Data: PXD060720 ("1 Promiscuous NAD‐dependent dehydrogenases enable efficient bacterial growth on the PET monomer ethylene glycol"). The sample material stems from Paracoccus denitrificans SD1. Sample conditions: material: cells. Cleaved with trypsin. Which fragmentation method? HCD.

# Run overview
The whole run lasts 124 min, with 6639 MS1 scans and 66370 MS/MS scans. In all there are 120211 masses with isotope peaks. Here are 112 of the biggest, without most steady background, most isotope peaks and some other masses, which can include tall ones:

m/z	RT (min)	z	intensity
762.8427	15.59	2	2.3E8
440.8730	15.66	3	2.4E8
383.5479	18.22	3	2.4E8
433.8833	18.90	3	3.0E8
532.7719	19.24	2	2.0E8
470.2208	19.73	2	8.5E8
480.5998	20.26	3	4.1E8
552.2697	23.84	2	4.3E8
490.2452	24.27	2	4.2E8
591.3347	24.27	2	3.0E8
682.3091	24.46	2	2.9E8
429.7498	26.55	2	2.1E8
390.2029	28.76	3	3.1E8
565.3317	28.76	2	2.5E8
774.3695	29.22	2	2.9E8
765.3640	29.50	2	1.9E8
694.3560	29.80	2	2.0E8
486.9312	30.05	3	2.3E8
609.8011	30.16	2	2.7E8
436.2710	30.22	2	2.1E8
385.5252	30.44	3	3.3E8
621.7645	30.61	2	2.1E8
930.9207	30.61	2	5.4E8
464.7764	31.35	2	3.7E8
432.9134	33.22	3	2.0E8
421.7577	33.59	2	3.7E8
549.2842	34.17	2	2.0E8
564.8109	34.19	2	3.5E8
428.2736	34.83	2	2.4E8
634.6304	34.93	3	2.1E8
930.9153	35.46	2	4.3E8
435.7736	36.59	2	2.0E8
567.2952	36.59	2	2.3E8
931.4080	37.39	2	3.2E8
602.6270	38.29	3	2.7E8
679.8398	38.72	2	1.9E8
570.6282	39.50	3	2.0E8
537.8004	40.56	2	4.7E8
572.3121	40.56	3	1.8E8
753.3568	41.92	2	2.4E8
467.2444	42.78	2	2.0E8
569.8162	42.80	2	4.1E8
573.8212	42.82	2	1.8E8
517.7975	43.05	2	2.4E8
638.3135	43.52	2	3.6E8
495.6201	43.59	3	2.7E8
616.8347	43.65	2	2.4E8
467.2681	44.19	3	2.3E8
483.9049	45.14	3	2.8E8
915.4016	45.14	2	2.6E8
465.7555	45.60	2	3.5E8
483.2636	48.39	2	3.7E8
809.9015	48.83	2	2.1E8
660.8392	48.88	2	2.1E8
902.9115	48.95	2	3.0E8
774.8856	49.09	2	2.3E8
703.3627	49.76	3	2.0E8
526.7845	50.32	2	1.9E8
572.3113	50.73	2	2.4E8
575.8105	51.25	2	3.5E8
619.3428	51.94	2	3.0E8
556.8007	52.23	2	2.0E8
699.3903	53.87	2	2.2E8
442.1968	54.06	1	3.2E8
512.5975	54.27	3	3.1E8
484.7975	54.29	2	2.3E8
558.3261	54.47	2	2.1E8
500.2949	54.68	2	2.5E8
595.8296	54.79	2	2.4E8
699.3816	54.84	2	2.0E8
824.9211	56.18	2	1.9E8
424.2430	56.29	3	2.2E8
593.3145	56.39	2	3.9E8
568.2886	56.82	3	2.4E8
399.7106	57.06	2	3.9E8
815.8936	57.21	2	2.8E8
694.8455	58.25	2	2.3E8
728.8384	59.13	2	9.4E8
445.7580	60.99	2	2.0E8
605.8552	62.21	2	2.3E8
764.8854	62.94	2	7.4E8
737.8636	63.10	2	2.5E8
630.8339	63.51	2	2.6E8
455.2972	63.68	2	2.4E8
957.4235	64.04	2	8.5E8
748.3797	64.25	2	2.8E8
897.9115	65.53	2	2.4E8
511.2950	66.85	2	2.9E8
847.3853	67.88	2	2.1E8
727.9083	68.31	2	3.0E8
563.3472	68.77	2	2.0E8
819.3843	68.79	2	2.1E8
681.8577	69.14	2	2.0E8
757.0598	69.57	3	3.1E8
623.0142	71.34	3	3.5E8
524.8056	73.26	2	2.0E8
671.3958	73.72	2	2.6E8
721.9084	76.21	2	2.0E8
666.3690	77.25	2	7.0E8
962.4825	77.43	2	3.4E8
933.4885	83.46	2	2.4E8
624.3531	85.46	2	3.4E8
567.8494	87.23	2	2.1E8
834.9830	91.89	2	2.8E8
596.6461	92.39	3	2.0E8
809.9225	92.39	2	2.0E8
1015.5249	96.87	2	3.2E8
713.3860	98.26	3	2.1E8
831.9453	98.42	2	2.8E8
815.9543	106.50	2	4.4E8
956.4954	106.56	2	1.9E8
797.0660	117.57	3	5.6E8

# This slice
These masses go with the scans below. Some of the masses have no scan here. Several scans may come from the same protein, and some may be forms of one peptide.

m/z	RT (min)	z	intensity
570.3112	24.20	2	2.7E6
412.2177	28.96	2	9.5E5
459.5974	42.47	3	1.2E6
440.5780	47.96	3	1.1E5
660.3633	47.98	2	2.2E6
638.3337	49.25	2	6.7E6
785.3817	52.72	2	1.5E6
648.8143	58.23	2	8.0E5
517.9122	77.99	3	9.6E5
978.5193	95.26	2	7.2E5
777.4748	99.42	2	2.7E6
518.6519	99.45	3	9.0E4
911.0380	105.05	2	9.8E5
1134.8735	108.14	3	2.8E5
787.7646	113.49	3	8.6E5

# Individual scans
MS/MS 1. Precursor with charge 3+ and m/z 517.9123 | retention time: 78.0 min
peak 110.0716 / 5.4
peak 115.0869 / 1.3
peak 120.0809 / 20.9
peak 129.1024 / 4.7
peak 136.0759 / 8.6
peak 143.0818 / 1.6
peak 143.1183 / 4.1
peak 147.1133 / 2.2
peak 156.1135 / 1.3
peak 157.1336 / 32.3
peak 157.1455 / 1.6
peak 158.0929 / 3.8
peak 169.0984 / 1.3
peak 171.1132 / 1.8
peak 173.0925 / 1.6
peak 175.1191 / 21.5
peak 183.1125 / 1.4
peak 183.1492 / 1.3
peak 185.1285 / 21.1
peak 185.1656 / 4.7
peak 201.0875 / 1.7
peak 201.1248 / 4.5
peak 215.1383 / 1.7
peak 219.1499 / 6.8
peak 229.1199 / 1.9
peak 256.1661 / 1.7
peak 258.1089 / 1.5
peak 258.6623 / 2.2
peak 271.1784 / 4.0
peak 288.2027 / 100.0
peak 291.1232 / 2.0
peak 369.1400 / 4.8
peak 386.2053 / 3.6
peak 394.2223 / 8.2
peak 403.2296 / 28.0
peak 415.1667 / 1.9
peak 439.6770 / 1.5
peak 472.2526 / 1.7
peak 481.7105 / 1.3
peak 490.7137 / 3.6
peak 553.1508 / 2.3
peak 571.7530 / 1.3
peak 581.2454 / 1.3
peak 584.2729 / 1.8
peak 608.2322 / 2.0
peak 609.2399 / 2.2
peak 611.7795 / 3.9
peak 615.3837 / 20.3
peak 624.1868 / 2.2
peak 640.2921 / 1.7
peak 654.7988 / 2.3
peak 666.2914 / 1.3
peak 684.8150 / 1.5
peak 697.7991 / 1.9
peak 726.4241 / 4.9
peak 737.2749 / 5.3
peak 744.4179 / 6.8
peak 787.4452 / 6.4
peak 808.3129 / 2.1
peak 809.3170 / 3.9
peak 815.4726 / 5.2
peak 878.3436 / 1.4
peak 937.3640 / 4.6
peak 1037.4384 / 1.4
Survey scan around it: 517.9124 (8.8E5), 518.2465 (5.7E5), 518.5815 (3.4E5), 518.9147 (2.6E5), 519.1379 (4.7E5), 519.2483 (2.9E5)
Top hit: unknown

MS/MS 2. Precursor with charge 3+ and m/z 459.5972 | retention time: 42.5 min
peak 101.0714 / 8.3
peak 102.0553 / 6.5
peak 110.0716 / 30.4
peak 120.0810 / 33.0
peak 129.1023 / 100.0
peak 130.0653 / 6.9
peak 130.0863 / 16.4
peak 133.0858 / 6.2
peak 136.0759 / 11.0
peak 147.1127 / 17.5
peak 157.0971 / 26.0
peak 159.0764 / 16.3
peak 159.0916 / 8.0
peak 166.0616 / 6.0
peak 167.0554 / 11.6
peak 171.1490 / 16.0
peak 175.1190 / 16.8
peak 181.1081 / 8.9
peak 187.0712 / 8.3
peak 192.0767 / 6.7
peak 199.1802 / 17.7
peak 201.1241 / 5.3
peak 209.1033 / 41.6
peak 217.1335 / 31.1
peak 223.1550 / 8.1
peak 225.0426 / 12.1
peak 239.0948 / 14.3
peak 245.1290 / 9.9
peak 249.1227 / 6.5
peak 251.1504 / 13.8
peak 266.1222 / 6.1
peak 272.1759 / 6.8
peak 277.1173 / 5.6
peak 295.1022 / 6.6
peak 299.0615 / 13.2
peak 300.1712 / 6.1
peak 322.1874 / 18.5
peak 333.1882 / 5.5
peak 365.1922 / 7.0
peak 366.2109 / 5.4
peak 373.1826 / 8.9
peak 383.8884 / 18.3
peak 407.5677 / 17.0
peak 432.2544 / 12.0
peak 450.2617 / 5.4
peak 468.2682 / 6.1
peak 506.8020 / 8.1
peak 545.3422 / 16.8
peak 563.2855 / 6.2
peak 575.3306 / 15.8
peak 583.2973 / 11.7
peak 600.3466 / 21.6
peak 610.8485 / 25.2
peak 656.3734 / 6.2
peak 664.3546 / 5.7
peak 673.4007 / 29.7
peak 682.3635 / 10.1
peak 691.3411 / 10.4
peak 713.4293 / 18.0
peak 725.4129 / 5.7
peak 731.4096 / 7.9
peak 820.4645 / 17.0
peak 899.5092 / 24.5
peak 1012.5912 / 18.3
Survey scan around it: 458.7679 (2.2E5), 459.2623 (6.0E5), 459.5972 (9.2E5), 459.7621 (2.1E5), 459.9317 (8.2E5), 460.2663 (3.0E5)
Top hit: GVAHLWLARPEK (high)
Protein: Methylglutaconyl-CoA hydratase (Pden_3642, A1B865)
Annotated peaks:
m/z 129.10: a2
m/z 110.07: Imm-H
m/z 157.10: b2
m/z 610.85: y10++
m/z 899.51: y7
m/z 600.35: y5
m/z 322.19: internal AHL
m/z 383.89: y9+++
m/z 1012.59: y8
m/z 713.43: y6
m/z 147.11: y1
m/z 407.57: y10+++
m/z 130.09: y1-NH3
m/z 575.33: y9++
m/z 506.80: y8++
m/z 159.09: Imm-W
m/z 365.19: b4
m/z 102.06: Imm-E
m/z 664.35: b6
m/z 450.26: y7++

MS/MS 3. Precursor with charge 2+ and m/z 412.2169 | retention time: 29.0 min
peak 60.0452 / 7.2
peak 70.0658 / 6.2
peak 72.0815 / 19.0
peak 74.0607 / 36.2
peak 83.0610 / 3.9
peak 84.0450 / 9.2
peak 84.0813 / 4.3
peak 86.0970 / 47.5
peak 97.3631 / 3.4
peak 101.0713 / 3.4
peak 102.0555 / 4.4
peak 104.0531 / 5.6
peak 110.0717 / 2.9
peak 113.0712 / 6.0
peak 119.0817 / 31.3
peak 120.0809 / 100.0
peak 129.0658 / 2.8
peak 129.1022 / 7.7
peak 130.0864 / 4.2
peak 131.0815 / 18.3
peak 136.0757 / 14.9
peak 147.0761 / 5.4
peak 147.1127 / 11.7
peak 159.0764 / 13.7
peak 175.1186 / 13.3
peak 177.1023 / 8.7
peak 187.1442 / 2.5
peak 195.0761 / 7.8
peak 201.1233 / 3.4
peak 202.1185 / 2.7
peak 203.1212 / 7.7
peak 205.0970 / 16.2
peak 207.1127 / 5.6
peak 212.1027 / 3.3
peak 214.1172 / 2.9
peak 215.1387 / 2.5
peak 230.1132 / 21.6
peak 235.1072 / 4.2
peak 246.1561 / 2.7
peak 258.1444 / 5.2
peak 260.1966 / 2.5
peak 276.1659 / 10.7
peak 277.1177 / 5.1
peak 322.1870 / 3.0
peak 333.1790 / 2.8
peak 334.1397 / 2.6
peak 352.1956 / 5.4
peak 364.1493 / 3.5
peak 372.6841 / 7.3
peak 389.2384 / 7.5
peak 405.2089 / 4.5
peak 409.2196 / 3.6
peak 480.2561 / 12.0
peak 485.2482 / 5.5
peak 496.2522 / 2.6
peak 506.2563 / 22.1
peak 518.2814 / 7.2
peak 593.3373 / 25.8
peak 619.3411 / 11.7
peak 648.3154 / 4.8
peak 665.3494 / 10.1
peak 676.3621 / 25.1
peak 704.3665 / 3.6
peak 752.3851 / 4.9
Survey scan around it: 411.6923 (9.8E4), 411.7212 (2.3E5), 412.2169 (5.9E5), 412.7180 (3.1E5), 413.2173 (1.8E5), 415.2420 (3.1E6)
Top hit: FGLTETR (high)
Protein: Methylglutaconyl-CoA hydratase (Pden_3642, A1B865)
Annotated peaks:
m/z 120.08: Imm-F
m/z 86.10: Imm-L/I
m/z 74.06: Imm-T
m/z 676.36: y6
m/z 506.26: y4
m/z 205.10: b2
m/z 175.12: y1
m/z 619.34: y5
m/z 276.17: y2
m/z 84.05: Imm-E-H2O
m/z 177.10: a2
m/z 405.21: y3
m/z 102.06: Imm-E
Apparently also in the isolation window: ASFEIEK [z=2] - y1 147.11, b2 159.08, y3 389.24, y4 518.28, y5 665.35, y6 752.39

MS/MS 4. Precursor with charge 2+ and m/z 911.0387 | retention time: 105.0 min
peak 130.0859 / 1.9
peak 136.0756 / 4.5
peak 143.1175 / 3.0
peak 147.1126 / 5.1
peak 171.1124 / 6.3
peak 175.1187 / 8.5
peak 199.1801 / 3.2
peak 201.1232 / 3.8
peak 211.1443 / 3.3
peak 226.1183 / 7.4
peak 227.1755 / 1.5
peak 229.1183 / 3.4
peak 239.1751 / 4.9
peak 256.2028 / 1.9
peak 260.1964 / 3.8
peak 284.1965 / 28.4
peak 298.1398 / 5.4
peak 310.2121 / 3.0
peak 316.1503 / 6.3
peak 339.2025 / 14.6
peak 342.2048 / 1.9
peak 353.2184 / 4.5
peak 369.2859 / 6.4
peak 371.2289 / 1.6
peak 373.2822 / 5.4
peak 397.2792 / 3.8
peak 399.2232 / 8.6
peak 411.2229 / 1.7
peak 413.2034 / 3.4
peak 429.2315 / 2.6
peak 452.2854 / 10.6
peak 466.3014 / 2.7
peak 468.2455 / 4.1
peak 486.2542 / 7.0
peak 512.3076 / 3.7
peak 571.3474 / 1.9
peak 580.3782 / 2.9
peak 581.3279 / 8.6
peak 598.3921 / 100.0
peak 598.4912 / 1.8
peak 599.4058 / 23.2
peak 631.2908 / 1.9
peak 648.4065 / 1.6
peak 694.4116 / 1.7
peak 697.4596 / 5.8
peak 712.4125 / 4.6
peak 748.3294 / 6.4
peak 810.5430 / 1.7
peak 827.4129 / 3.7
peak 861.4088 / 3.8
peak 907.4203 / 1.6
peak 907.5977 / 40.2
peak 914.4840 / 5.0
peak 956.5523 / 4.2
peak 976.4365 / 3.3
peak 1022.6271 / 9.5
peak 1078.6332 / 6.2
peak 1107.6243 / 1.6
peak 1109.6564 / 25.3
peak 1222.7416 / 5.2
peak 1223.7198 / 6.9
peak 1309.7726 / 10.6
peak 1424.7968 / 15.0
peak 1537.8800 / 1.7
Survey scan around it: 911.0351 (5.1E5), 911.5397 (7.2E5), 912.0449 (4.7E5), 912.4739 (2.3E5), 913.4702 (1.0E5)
Top hit: LGIIDSLSDPLVPQLIK (high)
Protein: Transcriptional regulator, LysR family (Pden_1146, A1B160)
Annotated peaks:
m/z 598.39: y5
m/z 907.60: y8
m/z 284.20: b3
m/z 1109.66: y10
m/z 1424.80: y13
m/z 339.20: internal PQL
m/z 452.29: internal PQLI
m/z 1309.77: y12
m/z 1022.63: y9
m/z 399.22: internal GIID
m/z 581.33: b6-H2O
m/z 226.12: internal PQ
m/z 369.29: a4
m/z 316.15: internal IDS
m/z 171.11: b2
m/z 697.46: y6
m/z 373.28: y3
m/z 298.14: internal IDS-H2O
m/z 1222.74: y11
m/z 147.11: y1
m/z 914.48: b9
m/z 260.20: y2
m/z 201.12: internal SL
m/z 397.28: b4
m/z 512.31: b5
m/z 413.20: internal LSDP
m/z 229.12: internal ID
m/z 211.14: internal PL
m/z 199.18: internal II-CO
m/z 143.12: a2
m/z 310.21: internal PLV
m/z 429.23: internal IIDS
m/z 130.09: y1-NH3
m/z 342.20: internal IID
m/z 256.20: a3
m/z 694.41: b7-H2O
m/z 1537.88: y14
m/z 810.54: y7
m/z 648.41: internal PLVPQL
m/z 227.18: internal II

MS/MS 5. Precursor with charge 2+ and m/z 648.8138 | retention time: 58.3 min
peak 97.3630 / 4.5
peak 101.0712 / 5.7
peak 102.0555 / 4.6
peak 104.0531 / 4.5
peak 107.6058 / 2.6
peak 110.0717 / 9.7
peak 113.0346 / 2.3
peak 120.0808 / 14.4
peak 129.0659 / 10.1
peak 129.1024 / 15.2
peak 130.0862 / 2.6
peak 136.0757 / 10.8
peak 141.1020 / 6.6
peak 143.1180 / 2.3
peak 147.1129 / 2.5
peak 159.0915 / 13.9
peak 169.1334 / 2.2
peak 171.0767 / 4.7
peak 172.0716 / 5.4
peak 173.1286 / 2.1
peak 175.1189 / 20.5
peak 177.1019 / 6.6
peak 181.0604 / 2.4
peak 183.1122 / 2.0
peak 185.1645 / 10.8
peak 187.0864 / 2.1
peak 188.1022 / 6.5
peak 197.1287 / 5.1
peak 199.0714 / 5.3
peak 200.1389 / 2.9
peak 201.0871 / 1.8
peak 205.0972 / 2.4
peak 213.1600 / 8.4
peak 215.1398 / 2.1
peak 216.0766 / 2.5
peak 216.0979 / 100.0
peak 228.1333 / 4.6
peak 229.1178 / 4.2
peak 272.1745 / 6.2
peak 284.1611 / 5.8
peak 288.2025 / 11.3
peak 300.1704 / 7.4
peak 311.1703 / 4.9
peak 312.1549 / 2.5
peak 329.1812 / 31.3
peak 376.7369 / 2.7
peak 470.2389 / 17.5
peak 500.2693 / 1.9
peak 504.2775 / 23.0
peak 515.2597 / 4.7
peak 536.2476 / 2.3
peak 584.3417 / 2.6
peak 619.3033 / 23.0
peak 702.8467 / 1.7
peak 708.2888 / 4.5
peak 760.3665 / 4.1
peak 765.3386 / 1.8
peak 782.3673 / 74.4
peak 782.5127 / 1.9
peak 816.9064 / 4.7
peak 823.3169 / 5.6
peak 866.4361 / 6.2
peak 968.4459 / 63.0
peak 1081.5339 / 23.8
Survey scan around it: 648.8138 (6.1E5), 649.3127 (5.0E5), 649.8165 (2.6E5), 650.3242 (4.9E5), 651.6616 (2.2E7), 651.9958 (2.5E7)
Top hit: TNLWYDSELR (high)
Protein: Uncharacterized protein (Pden_0111, A1AY84)
Annotated peaks:
m/z 216.10: b2
m/z 782.37: y6
m/z 968.45: y7
m/z 329.18: b3
m/z 1081.53: y8
m/z 619.30: y5
m/z 504.28: y4
m/z 175.12: y1
m/z 159.09: Imm-W
m/z 288.20: y2
m/z 136.08: Imm-Y
m/z 300.17: internal LW
m/z 188.10: a2
m/z 272.17: internal LW-CO
m/z 199.07: b2-NH3
m/z 311.17: b3-H2O
m/z 515.26: b4
m/z 102.06: Imm-E
m/z 228.13: internal NL
m/z 200.14: internal NL-CO
m/z 312.15: b3-NH3
m/z 765.34: y6-NH3

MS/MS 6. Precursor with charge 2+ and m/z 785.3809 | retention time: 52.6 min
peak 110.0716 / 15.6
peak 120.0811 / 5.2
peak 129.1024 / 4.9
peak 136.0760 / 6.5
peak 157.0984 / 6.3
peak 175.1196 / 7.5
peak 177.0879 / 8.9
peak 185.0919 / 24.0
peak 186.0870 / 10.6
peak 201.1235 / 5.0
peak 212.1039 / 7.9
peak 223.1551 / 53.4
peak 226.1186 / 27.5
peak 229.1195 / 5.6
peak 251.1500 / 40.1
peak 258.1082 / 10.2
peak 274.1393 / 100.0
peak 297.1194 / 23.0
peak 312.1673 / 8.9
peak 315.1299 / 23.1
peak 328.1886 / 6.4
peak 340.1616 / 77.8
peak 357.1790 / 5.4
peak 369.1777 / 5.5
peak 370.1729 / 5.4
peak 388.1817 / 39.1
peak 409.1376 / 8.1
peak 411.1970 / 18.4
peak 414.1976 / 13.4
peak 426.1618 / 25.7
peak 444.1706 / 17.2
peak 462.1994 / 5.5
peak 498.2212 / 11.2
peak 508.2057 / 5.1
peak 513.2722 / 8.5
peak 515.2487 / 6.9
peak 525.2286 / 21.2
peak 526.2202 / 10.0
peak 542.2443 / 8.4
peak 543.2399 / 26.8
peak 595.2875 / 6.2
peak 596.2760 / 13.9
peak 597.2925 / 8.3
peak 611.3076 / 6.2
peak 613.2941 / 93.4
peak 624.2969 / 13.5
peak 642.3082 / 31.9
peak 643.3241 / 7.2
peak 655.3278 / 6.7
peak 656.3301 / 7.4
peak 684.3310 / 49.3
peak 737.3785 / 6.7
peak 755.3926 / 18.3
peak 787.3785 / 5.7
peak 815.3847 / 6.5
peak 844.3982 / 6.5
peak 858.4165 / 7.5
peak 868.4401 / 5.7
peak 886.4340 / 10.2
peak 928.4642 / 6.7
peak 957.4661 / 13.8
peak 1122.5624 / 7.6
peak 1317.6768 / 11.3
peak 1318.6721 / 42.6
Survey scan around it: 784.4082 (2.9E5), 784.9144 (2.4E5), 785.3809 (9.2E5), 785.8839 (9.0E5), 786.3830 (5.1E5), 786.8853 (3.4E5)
Top hit: EGQEVVIMAPQNPSA (high)
Protein: Phosphoribosyl-AMP cyclohydrolase (hisI, A1B9F2)
Annotated peaks:
m/z 274.14: y3
m/z 613.29: y6
m/z 340.16: internal PQN
m/z 684.33: y7
m/z 388.18: y4
m/z 642.31: b6
m/z 226.12: internal PQ
m/z 543.24: b5
m/z 426.16: b4-H2O
m/z 185.09: internal PS
m/z 315.13: b3
m/z 297.12: b3-H2O
m/z 525.23: b5-H2O
m/z 411.20: internal APQN
m/z 755.39: b7
m/z 444.17: b4
m/z 957.47: b9
m/z 624.30: b6-H2O
m/z 414.20: internal GQEV
m/z 186.09: internal GQ
m/z 886.43: b8
m/z 258.11: internal QE
m/z 177.09: y2
m/z 212.10: internal NP
m/z 515.25: a5
m/z 737.38: b7-H2O
m/z 328.19: internal EVV
m/z 157.10: internal PS-CO
m/z 595.29: y6-H2O
m/z 229.12: internal EV
m/z 357.18: internal QEV
m/z 370.17: y4-H2O
m/z 201.12: internal EV-CO

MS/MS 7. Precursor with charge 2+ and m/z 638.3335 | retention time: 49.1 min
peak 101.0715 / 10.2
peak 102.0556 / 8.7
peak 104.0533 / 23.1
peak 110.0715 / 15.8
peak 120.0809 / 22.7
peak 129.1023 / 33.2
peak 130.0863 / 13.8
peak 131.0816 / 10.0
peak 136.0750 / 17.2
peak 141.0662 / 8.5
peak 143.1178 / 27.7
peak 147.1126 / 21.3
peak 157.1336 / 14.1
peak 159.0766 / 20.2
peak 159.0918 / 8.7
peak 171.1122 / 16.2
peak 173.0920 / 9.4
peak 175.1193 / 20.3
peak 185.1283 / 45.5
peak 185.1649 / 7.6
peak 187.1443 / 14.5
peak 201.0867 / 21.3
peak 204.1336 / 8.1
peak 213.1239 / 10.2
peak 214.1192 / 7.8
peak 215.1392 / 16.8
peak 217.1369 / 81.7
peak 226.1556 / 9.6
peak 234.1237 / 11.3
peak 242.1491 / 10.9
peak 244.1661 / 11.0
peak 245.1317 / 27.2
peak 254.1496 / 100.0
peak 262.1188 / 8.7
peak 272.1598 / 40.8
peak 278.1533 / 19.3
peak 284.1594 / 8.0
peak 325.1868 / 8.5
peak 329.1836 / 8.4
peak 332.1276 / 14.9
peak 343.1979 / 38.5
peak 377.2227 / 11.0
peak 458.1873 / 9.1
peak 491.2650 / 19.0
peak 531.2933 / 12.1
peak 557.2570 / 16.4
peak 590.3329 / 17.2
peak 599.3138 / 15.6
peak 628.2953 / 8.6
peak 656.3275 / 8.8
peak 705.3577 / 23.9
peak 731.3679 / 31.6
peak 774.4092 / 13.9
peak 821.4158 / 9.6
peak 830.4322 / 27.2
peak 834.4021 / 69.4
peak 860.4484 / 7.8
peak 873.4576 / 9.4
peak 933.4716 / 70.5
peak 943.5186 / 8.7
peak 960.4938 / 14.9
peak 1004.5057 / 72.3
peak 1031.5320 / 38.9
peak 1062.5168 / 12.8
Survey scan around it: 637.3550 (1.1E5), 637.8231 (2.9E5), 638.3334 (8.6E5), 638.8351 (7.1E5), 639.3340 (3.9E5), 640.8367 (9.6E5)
Top hit: GTIAVEDVNVMK (high)
Protein: NADH-quinone oxidoreductase subunit K (nuoK, A1B482)
Annotated peaks:
m/z 254.15: b3-H2O
m/z 1004.51: y9
m/z 933.47: y8
m/z 834.40: y7
m/z 185.13: internal IA
m/z 272.16: b3
m/z 343.20: b4
m/z 129.10: y1-H2O
m/z 143.12: internal AV-CO
m/z 705.36: y6
m/z 104.05: Imm-M
m/z 147.11: y1
m/z 159.08: b2
m/z 278.15: y2
m/z 491.27: y4
m/z 590.33: y5
m/z 215.14: internal TI
m/z 171.11: internal AV
m/z 187.14: internal TI-CO
m/z 157.13: internal IA-CO
m/z 130.09: y1-NH3
m/z 377.22: y3
m/z 244.17: a3
m/z 131.08: a2
m/z 458.19: internal EDVN
m/z 102.06: Imm-E
m/z 325.19: b4-H2O
m/z 141.07: b2-H2O
m/z 214.12: internal VN

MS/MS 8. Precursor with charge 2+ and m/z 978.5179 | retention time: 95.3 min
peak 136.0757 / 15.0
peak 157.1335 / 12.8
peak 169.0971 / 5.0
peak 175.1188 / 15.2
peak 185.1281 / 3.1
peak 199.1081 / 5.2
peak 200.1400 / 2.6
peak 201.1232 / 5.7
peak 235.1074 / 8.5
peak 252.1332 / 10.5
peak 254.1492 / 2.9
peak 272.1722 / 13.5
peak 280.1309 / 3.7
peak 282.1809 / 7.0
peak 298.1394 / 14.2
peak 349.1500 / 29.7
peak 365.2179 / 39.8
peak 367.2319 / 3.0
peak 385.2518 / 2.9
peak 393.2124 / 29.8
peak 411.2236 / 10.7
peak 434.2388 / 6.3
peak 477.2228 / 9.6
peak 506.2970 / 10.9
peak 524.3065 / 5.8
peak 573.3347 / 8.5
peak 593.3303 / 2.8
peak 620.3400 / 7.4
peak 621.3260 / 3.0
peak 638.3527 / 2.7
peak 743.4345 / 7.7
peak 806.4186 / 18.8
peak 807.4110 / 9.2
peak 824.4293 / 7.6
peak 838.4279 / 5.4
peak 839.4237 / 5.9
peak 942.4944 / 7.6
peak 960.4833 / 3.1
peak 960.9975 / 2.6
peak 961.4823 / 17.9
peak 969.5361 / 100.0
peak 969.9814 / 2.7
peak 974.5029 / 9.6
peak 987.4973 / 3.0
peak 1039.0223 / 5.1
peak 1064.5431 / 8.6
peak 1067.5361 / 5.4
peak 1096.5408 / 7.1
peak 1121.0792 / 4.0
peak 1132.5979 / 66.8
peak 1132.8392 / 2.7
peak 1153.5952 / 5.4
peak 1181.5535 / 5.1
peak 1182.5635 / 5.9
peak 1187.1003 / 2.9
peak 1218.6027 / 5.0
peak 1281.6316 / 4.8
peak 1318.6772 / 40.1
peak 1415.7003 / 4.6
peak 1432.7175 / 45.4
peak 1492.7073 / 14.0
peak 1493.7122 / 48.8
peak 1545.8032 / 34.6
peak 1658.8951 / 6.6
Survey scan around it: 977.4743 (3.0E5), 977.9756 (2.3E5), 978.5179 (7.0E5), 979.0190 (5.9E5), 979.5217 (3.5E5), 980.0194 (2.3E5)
Top hit: EPAILNWYPEAVSTIPR (high)
Protein: Uncharacterized protein (Pden_0111, A1AY84)
Annotated peaks:
m/z 969.54: y9
m/z 1132.60: y10
m/z 1432.72: y12
m/z 1318.68: y11
m/z 1545.80: y13
m/z 393.21: b4-H2O
m/z 806.42: b7-H2O
m/z 175.12: y1
m/z 136.08: Imm-Y
m/z 298.14: b3
m/z 272.17: y2
m/z 157.13: internal AI-CO
m/z 506.30: b5-H2O
m/z 411.22: b4
m/z 573.33: y5
m/z 743.43: y7
m/z 824.43: b7
m/z 620.34: b6-H2O
m/z 282.18: internal PAI
m/z 1658.90: y14
m/z 524.31: b5
m/z 199.11: a2
m/z 169.10: internal PA
m/z 1415.70: y12-NH3
m/z 280.13: b3-H2O
m/z 185.13: internal AI
m/z 987.50: b8
m/z 621.33: b6-NH3
m/z 385.25: y3
m/z 638.35: b6
Apparently also in the isolation window: YANLPDVDEVFTIGMNR [z=2] - b2 235.11, b3 349.15, y4 477.22, y7 838.43, y10 1181.55, y13 1492.71

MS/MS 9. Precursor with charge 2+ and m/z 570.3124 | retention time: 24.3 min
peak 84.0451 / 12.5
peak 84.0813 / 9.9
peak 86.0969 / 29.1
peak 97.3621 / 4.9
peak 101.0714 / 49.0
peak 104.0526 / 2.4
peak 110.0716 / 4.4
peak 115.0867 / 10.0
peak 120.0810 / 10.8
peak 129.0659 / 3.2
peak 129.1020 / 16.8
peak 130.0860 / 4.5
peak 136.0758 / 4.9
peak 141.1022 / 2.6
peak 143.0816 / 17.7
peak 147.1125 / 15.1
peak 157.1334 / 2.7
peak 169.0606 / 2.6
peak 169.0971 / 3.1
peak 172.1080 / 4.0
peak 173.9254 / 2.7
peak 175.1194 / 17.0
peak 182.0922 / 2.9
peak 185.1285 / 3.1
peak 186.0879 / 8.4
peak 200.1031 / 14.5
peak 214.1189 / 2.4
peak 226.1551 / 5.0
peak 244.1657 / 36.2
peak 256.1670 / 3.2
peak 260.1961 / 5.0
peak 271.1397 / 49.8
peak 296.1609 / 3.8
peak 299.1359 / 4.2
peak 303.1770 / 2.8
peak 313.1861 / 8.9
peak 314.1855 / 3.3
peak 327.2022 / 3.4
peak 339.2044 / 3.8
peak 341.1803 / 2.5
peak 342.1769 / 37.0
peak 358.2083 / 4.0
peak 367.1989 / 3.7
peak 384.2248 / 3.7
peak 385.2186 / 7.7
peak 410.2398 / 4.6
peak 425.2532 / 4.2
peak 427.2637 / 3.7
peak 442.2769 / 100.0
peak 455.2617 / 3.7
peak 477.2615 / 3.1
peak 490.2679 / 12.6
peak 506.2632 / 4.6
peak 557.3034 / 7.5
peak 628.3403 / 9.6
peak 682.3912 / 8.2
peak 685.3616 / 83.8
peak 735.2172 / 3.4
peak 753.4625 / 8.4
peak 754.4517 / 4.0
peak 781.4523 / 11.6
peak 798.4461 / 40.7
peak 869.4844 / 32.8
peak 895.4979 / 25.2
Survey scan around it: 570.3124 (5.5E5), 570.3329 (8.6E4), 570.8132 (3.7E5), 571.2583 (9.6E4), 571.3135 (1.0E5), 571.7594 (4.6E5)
Top hit: AAQALGADPAVR (high)
Protein: Methylglutaconyl-CoA hydratase (Pden_3642, A1B865)
Annotated peaks:
m/z 442.28: y4
m/z 685.36: y7
m/z 271.14: b3
m/z 101.07: Imm-Q
m/z 798.45: y8
m/z 342.18: b4
m/z 869.48: y9
m/z 86.10: Imm-L/I
m/z 143.08: b2
m/z 175.12: y1
m/z 200.10: internal AQ
m/z 490.27: y10-H2O++
m/z 84.05: Imm-Q-NH3
m/z 115.09: a2
m/z 628.34: y6
m/z 313.19: internal QAL
m/z 557.30: y5
m/z 425.25: y4-NH3
m/z 172.11: internal AQ-CO
m/z 427.26: a5
m/z 455.26: b5
m/z 384.22: internal AQAL
m/z 129.07: internal GA
m/z 185.13: internal AL
m/z 169.10: internal PA
m/z 157.13: internal AL-CO
m/z 141.10: internal PA-CO
Apparently also in the isolation window: LRDPSLVNPK [z=2] - y1 147.11, y2 244.17, y3 358.21, b3 385.22, b6 682.39, b7 781.45, b8 895.50

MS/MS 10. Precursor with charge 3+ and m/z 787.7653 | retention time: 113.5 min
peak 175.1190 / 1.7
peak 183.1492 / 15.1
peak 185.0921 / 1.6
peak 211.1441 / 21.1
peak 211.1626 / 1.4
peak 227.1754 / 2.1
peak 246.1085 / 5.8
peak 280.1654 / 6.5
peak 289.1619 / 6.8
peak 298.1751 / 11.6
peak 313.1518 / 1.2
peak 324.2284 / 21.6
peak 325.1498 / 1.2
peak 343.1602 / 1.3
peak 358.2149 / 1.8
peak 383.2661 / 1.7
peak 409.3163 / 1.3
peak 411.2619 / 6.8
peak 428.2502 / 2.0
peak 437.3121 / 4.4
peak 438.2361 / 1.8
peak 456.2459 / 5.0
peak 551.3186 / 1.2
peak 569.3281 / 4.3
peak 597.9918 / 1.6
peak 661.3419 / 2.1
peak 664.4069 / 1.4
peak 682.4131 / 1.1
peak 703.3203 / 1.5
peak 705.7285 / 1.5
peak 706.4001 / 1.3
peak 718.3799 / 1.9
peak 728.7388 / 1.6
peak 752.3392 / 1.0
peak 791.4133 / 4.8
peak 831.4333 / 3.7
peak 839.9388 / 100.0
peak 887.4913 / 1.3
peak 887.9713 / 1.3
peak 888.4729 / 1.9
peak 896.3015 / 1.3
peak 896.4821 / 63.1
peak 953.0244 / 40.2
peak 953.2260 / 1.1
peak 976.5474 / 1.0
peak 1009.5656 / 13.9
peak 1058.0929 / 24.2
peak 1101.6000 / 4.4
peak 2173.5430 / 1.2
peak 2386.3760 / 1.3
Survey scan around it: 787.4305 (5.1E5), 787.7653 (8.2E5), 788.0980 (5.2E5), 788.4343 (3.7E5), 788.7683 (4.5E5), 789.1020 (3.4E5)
Top hit: SASPLILPFLYSVLRPGMENR at M+1 (high)
Protein: Uncharacterized protein (Pden_0111, A1AY84)
Annotated peaks:
m/z 839.94: y14++
m/z 896.48: y15++
m/z 953.02: y16++
m/z 1058.09: y18++
m/z 324.23: internal PLI
m/z 211.14: internal PL
m/z 183.15: internal PL-CO
m/z 1009.57: y17++
m/z 298.18: internal SPL
m/z 289.16: y2
m/z 411.26: internal SPLI
m/z 280.17: internal SPL-H2O
m/z 246.11: b3
m/z 456.25: b5
m/z 791.41: y13++
m/z 437.31: internal PLIL
m/z 1101.60: y19++
m/z 569.33: b6
m/z 831.43: y14-NH3++
m/z 227.18: internal LI
m/z 661.34: y11++
m/z 428.25: a5
m/z 888.47: y15-NH3++ iso1
m/z 358.21: internal LPF
m/z 438.24: b5-H2O
m/z 175.12: y1
m/z 185.09: internal SP
m/z 705.73: y18+++
m/z 703.32: y6
m/z 664.41: b7-H2O
m/z 343.16: b4
m/z 887.97: y15-NH3++
m/z 325.15: b4-H2O
m/z 551.32: b6-H2O
m/z 682.41: b7

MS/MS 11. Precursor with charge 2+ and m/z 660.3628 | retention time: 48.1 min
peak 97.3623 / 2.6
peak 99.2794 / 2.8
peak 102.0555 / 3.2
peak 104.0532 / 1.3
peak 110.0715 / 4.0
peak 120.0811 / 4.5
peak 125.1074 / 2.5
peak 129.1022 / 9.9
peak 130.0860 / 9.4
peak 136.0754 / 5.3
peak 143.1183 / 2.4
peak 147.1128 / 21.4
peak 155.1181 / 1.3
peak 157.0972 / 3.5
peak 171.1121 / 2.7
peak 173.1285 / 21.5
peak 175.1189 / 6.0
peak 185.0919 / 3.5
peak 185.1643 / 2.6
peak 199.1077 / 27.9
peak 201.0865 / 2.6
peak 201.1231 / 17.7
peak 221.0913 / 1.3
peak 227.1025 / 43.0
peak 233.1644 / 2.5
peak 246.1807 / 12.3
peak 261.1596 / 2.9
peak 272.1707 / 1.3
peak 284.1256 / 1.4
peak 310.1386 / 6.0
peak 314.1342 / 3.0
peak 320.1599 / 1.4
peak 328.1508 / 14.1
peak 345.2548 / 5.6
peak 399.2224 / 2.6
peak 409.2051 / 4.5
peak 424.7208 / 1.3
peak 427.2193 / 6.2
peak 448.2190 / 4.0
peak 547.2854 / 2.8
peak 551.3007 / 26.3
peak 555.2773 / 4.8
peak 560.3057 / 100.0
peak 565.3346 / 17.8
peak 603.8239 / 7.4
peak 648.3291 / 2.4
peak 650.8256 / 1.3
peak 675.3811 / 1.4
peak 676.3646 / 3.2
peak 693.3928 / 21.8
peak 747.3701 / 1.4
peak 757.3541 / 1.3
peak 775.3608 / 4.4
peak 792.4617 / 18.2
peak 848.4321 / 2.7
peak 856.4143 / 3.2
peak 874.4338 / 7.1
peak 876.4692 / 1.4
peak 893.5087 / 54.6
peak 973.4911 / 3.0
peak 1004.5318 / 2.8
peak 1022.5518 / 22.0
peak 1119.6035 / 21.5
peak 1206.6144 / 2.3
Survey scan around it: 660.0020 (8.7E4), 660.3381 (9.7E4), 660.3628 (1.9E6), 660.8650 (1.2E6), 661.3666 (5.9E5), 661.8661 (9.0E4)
Top hit: LSPETVQGYVVK (high)
Protein: Uncharacterized protein (Pden_0111, A1AY84)
Annotated peaks:
m/z 560.31: y10++
m/z 893.51: y8
m/z 227.10: internal PE
m/z 199.11: internal PE-CO
m/z 551.30: y10-H2O++
m/z 1022.55: y9
m/z 693.39: y6
m/z 1119.60: y10
m/z 173.13: a2
m/z 147.11: y1
m/z 792.46: y7
m/z 565.33: y5
m/z 201.12: b2
m/z 328.15: internal PET
m/z 246.18: y2
m/z 129.10: y1-H2O
m/z 130.09: y1-NH3
m/z 603.82: y11++
m/z 427.22: b4
m/z 310.14: internal PET-H2O
m/z 136.08: Imm-Y
m/z 555.28: internal PETVQ
m/z 409.21: b4-H2O
m/z 448.22: internal VQGY
m/z 185.09: internal SP
m/z 157.10: internal SP-CO
m/z 676.36: y6-NH3
m/z 102.06: Imm-E
m/z 314.13: internal SPE
m/z 1004.53: y9-H2O
m/z 399.22: a4
m/z 320.16: internal GYV
m/z 221.09: internal GY

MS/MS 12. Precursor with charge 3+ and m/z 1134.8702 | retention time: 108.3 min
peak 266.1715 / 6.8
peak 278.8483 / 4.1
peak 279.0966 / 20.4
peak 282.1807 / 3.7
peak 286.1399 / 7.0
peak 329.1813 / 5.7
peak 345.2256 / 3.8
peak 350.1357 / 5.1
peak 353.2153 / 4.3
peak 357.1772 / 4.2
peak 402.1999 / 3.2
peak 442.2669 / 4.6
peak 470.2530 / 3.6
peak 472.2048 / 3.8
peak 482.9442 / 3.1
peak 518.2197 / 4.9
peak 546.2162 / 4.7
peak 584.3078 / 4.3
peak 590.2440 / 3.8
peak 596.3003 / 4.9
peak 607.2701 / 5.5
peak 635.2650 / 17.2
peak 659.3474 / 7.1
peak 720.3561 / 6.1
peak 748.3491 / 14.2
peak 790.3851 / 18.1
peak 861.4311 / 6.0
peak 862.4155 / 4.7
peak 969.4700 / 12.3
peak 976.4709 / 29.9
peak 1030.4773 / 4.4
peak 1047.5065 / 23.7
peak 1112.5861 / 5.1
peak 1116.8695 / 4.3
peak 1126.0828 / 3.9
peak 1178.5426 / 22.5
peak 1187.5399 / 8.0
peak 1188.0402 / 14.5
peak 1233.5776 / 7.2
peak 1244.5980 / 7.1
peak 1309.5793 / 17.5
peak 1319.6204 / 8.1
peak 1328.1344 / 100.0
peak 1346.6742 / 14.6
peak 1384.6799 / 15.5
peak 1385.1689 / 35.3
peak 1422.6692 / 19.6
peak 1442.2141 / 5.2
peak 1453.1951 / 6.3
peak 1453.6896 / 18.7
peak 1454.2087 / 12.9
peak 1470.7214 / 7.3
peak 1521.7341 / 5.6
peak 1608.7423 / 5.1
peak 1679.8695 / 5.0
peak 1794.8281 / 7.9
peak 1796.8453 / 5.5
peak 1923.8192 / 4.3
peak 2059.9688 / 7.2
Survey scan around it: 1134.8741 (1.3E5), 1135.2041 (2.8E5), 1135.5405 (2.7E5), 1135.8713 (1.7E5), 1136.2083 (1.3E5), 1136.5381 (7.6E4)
Top hit: YDAN[+0.9840]GLIPAIAQDHQSGEVLMMAWMNAEAVR (fairly high)
Protein: Phosphoribosyl-AMP cyclohydrolase (hisI, A1B9F2)
Annotated peaks:
m/z 1328.13: y24++
m/z 976.47: y8
m/z 1047.51: y9
m/z 1178.54: y10
m/z 279.10: b2
m/z 1422.67: y12
m/z 790.39: y7
m/z 1309.58: y11
m/z 635.27: b6
m/z 1384.68: y25++
m/z 1188.04: y21++ iso1
m/z 748.35: b7
m/z 1319.62: y24-NH3++
m/z 1187.54: y21++
m/z 1794.83: y16
m/z 2059.97: y18
m/z 659.35: y6
m/z 286.14: internal N[+0.9840]GL
m/z 720.36: a7
m/z 1521.73: y13
m/z 607.27: a6
m/z 350.14: b3
m/z 1608.74: b15
m/z 596.30: internal PAIAQD
m/z 1030.48: y18++
m/z 353.22: internal PAIA
m/z 357.18: internal AN[+0.9840]GL
m/z 345.23: y3
m/z 282.18: internal IPA

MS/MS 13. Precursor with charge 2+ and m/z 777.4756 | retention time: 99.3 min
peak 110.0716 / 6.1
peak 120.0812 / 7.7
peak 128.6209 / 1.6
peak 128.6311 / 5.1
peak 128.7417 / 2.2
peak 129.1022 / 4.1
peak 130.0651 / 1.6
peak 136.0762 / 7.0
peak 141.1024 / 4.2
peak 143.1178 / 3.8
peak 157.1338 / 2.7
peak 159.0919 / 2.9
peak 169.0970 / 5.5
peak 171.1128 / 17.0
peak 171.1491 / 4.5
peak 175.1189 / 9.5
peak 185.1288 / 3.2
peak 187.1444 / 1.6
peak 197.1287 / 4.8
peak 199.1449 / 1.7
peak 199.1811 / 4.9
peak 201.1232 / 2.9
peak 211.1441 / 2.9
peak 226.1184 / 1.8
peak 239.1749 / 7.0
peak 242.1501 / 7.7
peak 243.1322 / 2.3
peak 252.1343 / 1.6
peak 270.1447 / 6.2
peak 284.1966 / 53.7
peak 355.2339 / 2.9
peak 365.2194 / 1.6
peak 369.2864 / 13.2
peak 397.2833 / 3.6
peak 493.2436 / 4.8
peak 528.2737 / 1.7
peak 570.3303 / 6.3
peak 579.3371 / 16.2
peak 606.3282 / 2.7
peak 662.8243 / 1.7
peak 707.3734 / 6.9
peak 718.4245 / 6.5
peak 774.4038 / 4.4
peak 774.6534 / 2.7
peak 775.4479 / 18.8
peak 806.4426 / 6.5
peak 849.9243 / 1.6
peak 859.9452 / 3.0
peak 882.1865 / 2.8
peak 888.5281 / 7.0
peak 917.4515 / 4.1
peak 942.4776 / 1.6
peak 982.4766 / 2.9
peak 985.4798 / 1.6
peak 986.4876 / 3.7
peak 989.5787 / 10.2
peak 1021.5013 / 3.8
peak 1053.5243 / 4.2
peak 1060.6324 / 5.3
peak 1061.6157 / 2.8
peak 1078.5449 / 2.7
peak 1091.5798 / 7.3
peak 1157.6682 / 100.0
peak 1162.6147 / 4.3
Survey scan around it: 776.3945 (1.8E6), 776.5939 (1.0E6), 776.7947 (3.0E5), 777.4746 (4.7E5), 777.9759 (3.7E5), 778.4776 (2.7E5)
Top hit: LGLIPATIGPYVLAR (high)
Protein: Methylglutaconyl-CoA hydratase (Pden_3642, A1B865)
Annotated peaks:
m/z 1157.67: y11
m/z 284.20: b3
m/z 775.45: y7
m/z 171.11: b2
m/z 579.34: y11++
m/z 369.29: a4
m/z 989.58: y9
m/z 175.12: y1
m/z 136.08: Imm-Y
m/z 888.53: y8
m/z 718.42: y6
m/z 570.33: y11-H2O++
m/z 270.14: internal PAT
m/z 169.10: internal PA
m/z 141.10: internal PA-CO
m/z 143.12: a2
m/z 397.28: b4
m/z 185.13: internal LA
m/z 211.14: internal IP
m/z 157.13: internal LA-CO
m/z 252.13: internal PAT-H2O

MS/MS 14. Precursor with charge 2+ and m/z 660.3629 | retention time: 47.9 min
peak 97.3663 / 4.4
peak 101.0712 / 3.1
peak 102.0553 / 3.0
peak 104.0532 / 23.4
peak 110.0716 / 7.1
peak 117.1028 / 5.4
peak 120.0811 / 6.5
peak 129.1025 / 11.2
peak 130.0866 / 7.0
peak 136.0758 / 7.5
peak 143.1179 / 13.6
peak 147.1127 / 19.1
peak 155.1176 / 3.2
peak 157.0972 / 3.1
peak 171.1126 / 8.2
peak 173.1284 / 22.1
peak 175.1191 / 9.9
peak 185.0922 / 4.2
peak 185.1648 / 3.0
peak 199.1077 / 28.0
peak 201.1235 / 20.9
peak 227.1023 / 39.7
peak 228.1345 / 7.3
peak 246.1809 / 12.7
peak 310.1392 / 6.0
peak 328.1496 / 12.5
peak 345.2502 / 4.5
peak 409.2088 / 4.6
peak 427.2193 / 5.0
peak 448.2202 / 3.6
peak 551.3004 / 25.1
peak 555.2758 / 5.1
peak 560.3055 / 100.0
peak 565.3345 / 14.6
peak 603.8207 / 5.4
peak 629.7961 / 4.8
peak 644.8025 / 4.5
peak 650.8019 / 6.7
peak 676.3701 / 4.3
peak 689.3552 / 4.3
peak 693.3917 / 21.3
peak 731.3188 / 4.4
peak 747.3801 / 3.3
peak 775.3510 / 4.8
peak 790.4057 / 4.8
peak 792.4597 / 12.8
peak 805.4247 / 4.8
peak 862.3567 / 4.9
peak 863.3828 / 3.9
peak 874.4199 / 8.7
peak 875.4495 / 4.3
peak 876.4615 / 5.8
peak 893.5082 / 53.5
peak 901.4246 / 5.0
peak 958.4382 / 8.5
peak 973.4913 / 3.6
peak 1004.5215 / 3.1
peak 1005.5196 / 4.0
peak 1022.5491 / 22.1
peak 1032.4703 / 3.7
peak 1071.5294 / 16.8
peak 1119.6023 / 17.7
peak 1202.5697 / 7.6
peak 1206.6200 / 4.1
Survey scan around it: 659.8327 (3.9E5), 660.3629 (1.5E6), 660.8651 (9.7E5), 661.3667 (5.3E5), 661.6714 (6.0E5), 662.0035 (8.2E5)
Same precursor as scan 11 and at about the same time. The peaks in common include that scan's y5, y6, y7, y8, y9, y10, y10++ and y11++.
Top hit: LSPETVQGYVVK (high)
Protein: Uncharacterized protein (Pden_0111, A1AY84)
Annotated peaks:
m/z 560.31: y10++
m/z 893.51: y8
m/z 227.10: internal PE
m/z 199.11: internal PE-CO
m/z 551.30: y10-H2O++
m/z 1022.55: y9
m/z 173.13: a2
m/z 693.39: y6
m/z 201.12: b2
m/z 147.11: y1
m/z 1119.60: y10
m/z 565.33: y5
m/z 792.46: y7
m/z 246.18: y2
m/z 328.15: internal PET
m/z 129.10: y1-H2O
m/z 136.08: Imm-Y
m/z 228.13: internal VQ
m/z 130.09: y1-NH3
m/z 310.14: internal PET-H2O
m/z 603.82: y11++
m/z 555.28: internal PETVQ
m/z 427.22: b4
m/z 409.21: b4-H2O
m/z 345.25: y3
m/z 676.37: y6-NH3
m/z 185.09: internal SP
m/z 1005.52: y9-NH3
m/z 448.22: internal VQGY
m/z 157.10: internal SP-CO
m/z 101.07: Imm-Q
m/z 102.06: Imm-E

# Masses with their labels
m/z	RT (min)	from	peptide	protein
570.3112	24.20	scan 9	AAQALGADPAVR	Methylglutaconyl-CoA hydratase (A1B865)
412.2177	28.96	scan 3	FGLTETR	Methylglutaconyl-CoA hydratase (A1B865)
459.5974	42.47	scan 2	GVAHLWLARPEK	Methylglutaconyl-CoA hydratase (A1B865)
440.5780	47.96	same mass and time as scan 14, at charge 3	LSPETVQGYVVK	Uncharacterized protein (A1AY84)
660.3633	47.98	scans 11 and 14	LSPETVQGYVVK	Uncharacterized protein (A1AY84)
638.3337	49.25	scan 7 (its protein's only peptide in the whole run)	GTIAVEDVNVMK	nuoK (rests on one peptide)
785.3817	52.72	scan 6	EGQEVVIMAPQNPSA	hisI
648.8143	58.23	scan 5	TNLWYDSELR	Uncharacterized protein (A1AY84)
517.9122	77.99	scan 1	not assigned	-
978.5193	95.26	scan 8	EPAILNWYPEAVSTIPR	Uncharacterized protein (A1AY84)
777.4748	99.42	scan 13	LGLIPATIGPYVLAR	Methylglutaconyl-CoA hydratase (A1B865)
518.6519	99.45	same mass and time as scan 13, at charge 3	LGLIPATIGPYVLAR	Methylglutaconyl-CoA hydratase (A1B865)
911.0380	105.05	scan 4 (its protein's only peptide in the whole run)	LGIIDSLSDPLVPQLIK	Transcriptional regulator, LysR family (A1B160) (rests on one peptide)
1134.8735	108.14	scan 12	YDAN[+0.9840]GLIPAIAQDHQSGEVLMMAWMNAEAVR	hisI
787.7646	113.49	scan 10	SASPLILPFLYSVLRPGMENR at M+1	Uncharacterized protein (A1AY84)

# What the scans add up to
- Scans 2, 3, 9 and 13: 4 peptides of Methylglutaconyl-CoA hydratase (Pden_3642, A1B865). These scans cover residues 12-23, 38-49 and 131-152 of its 260 residues.
- Scans 5, 8, 10, 11 and 14: 4 peptides of Uncharacterized protein (Pden_0111, A1AY84). These scans cover residues 112-123, 129-145, 155-164 and 265-285 of its 301 residues.
- Scans 6 and 12: 2 peptides of Phosphoribosyl-AMP cyclohydrolase (hisI, A1B9F2). These scans cover residues 9-39 and 107-121 of its 121 residues.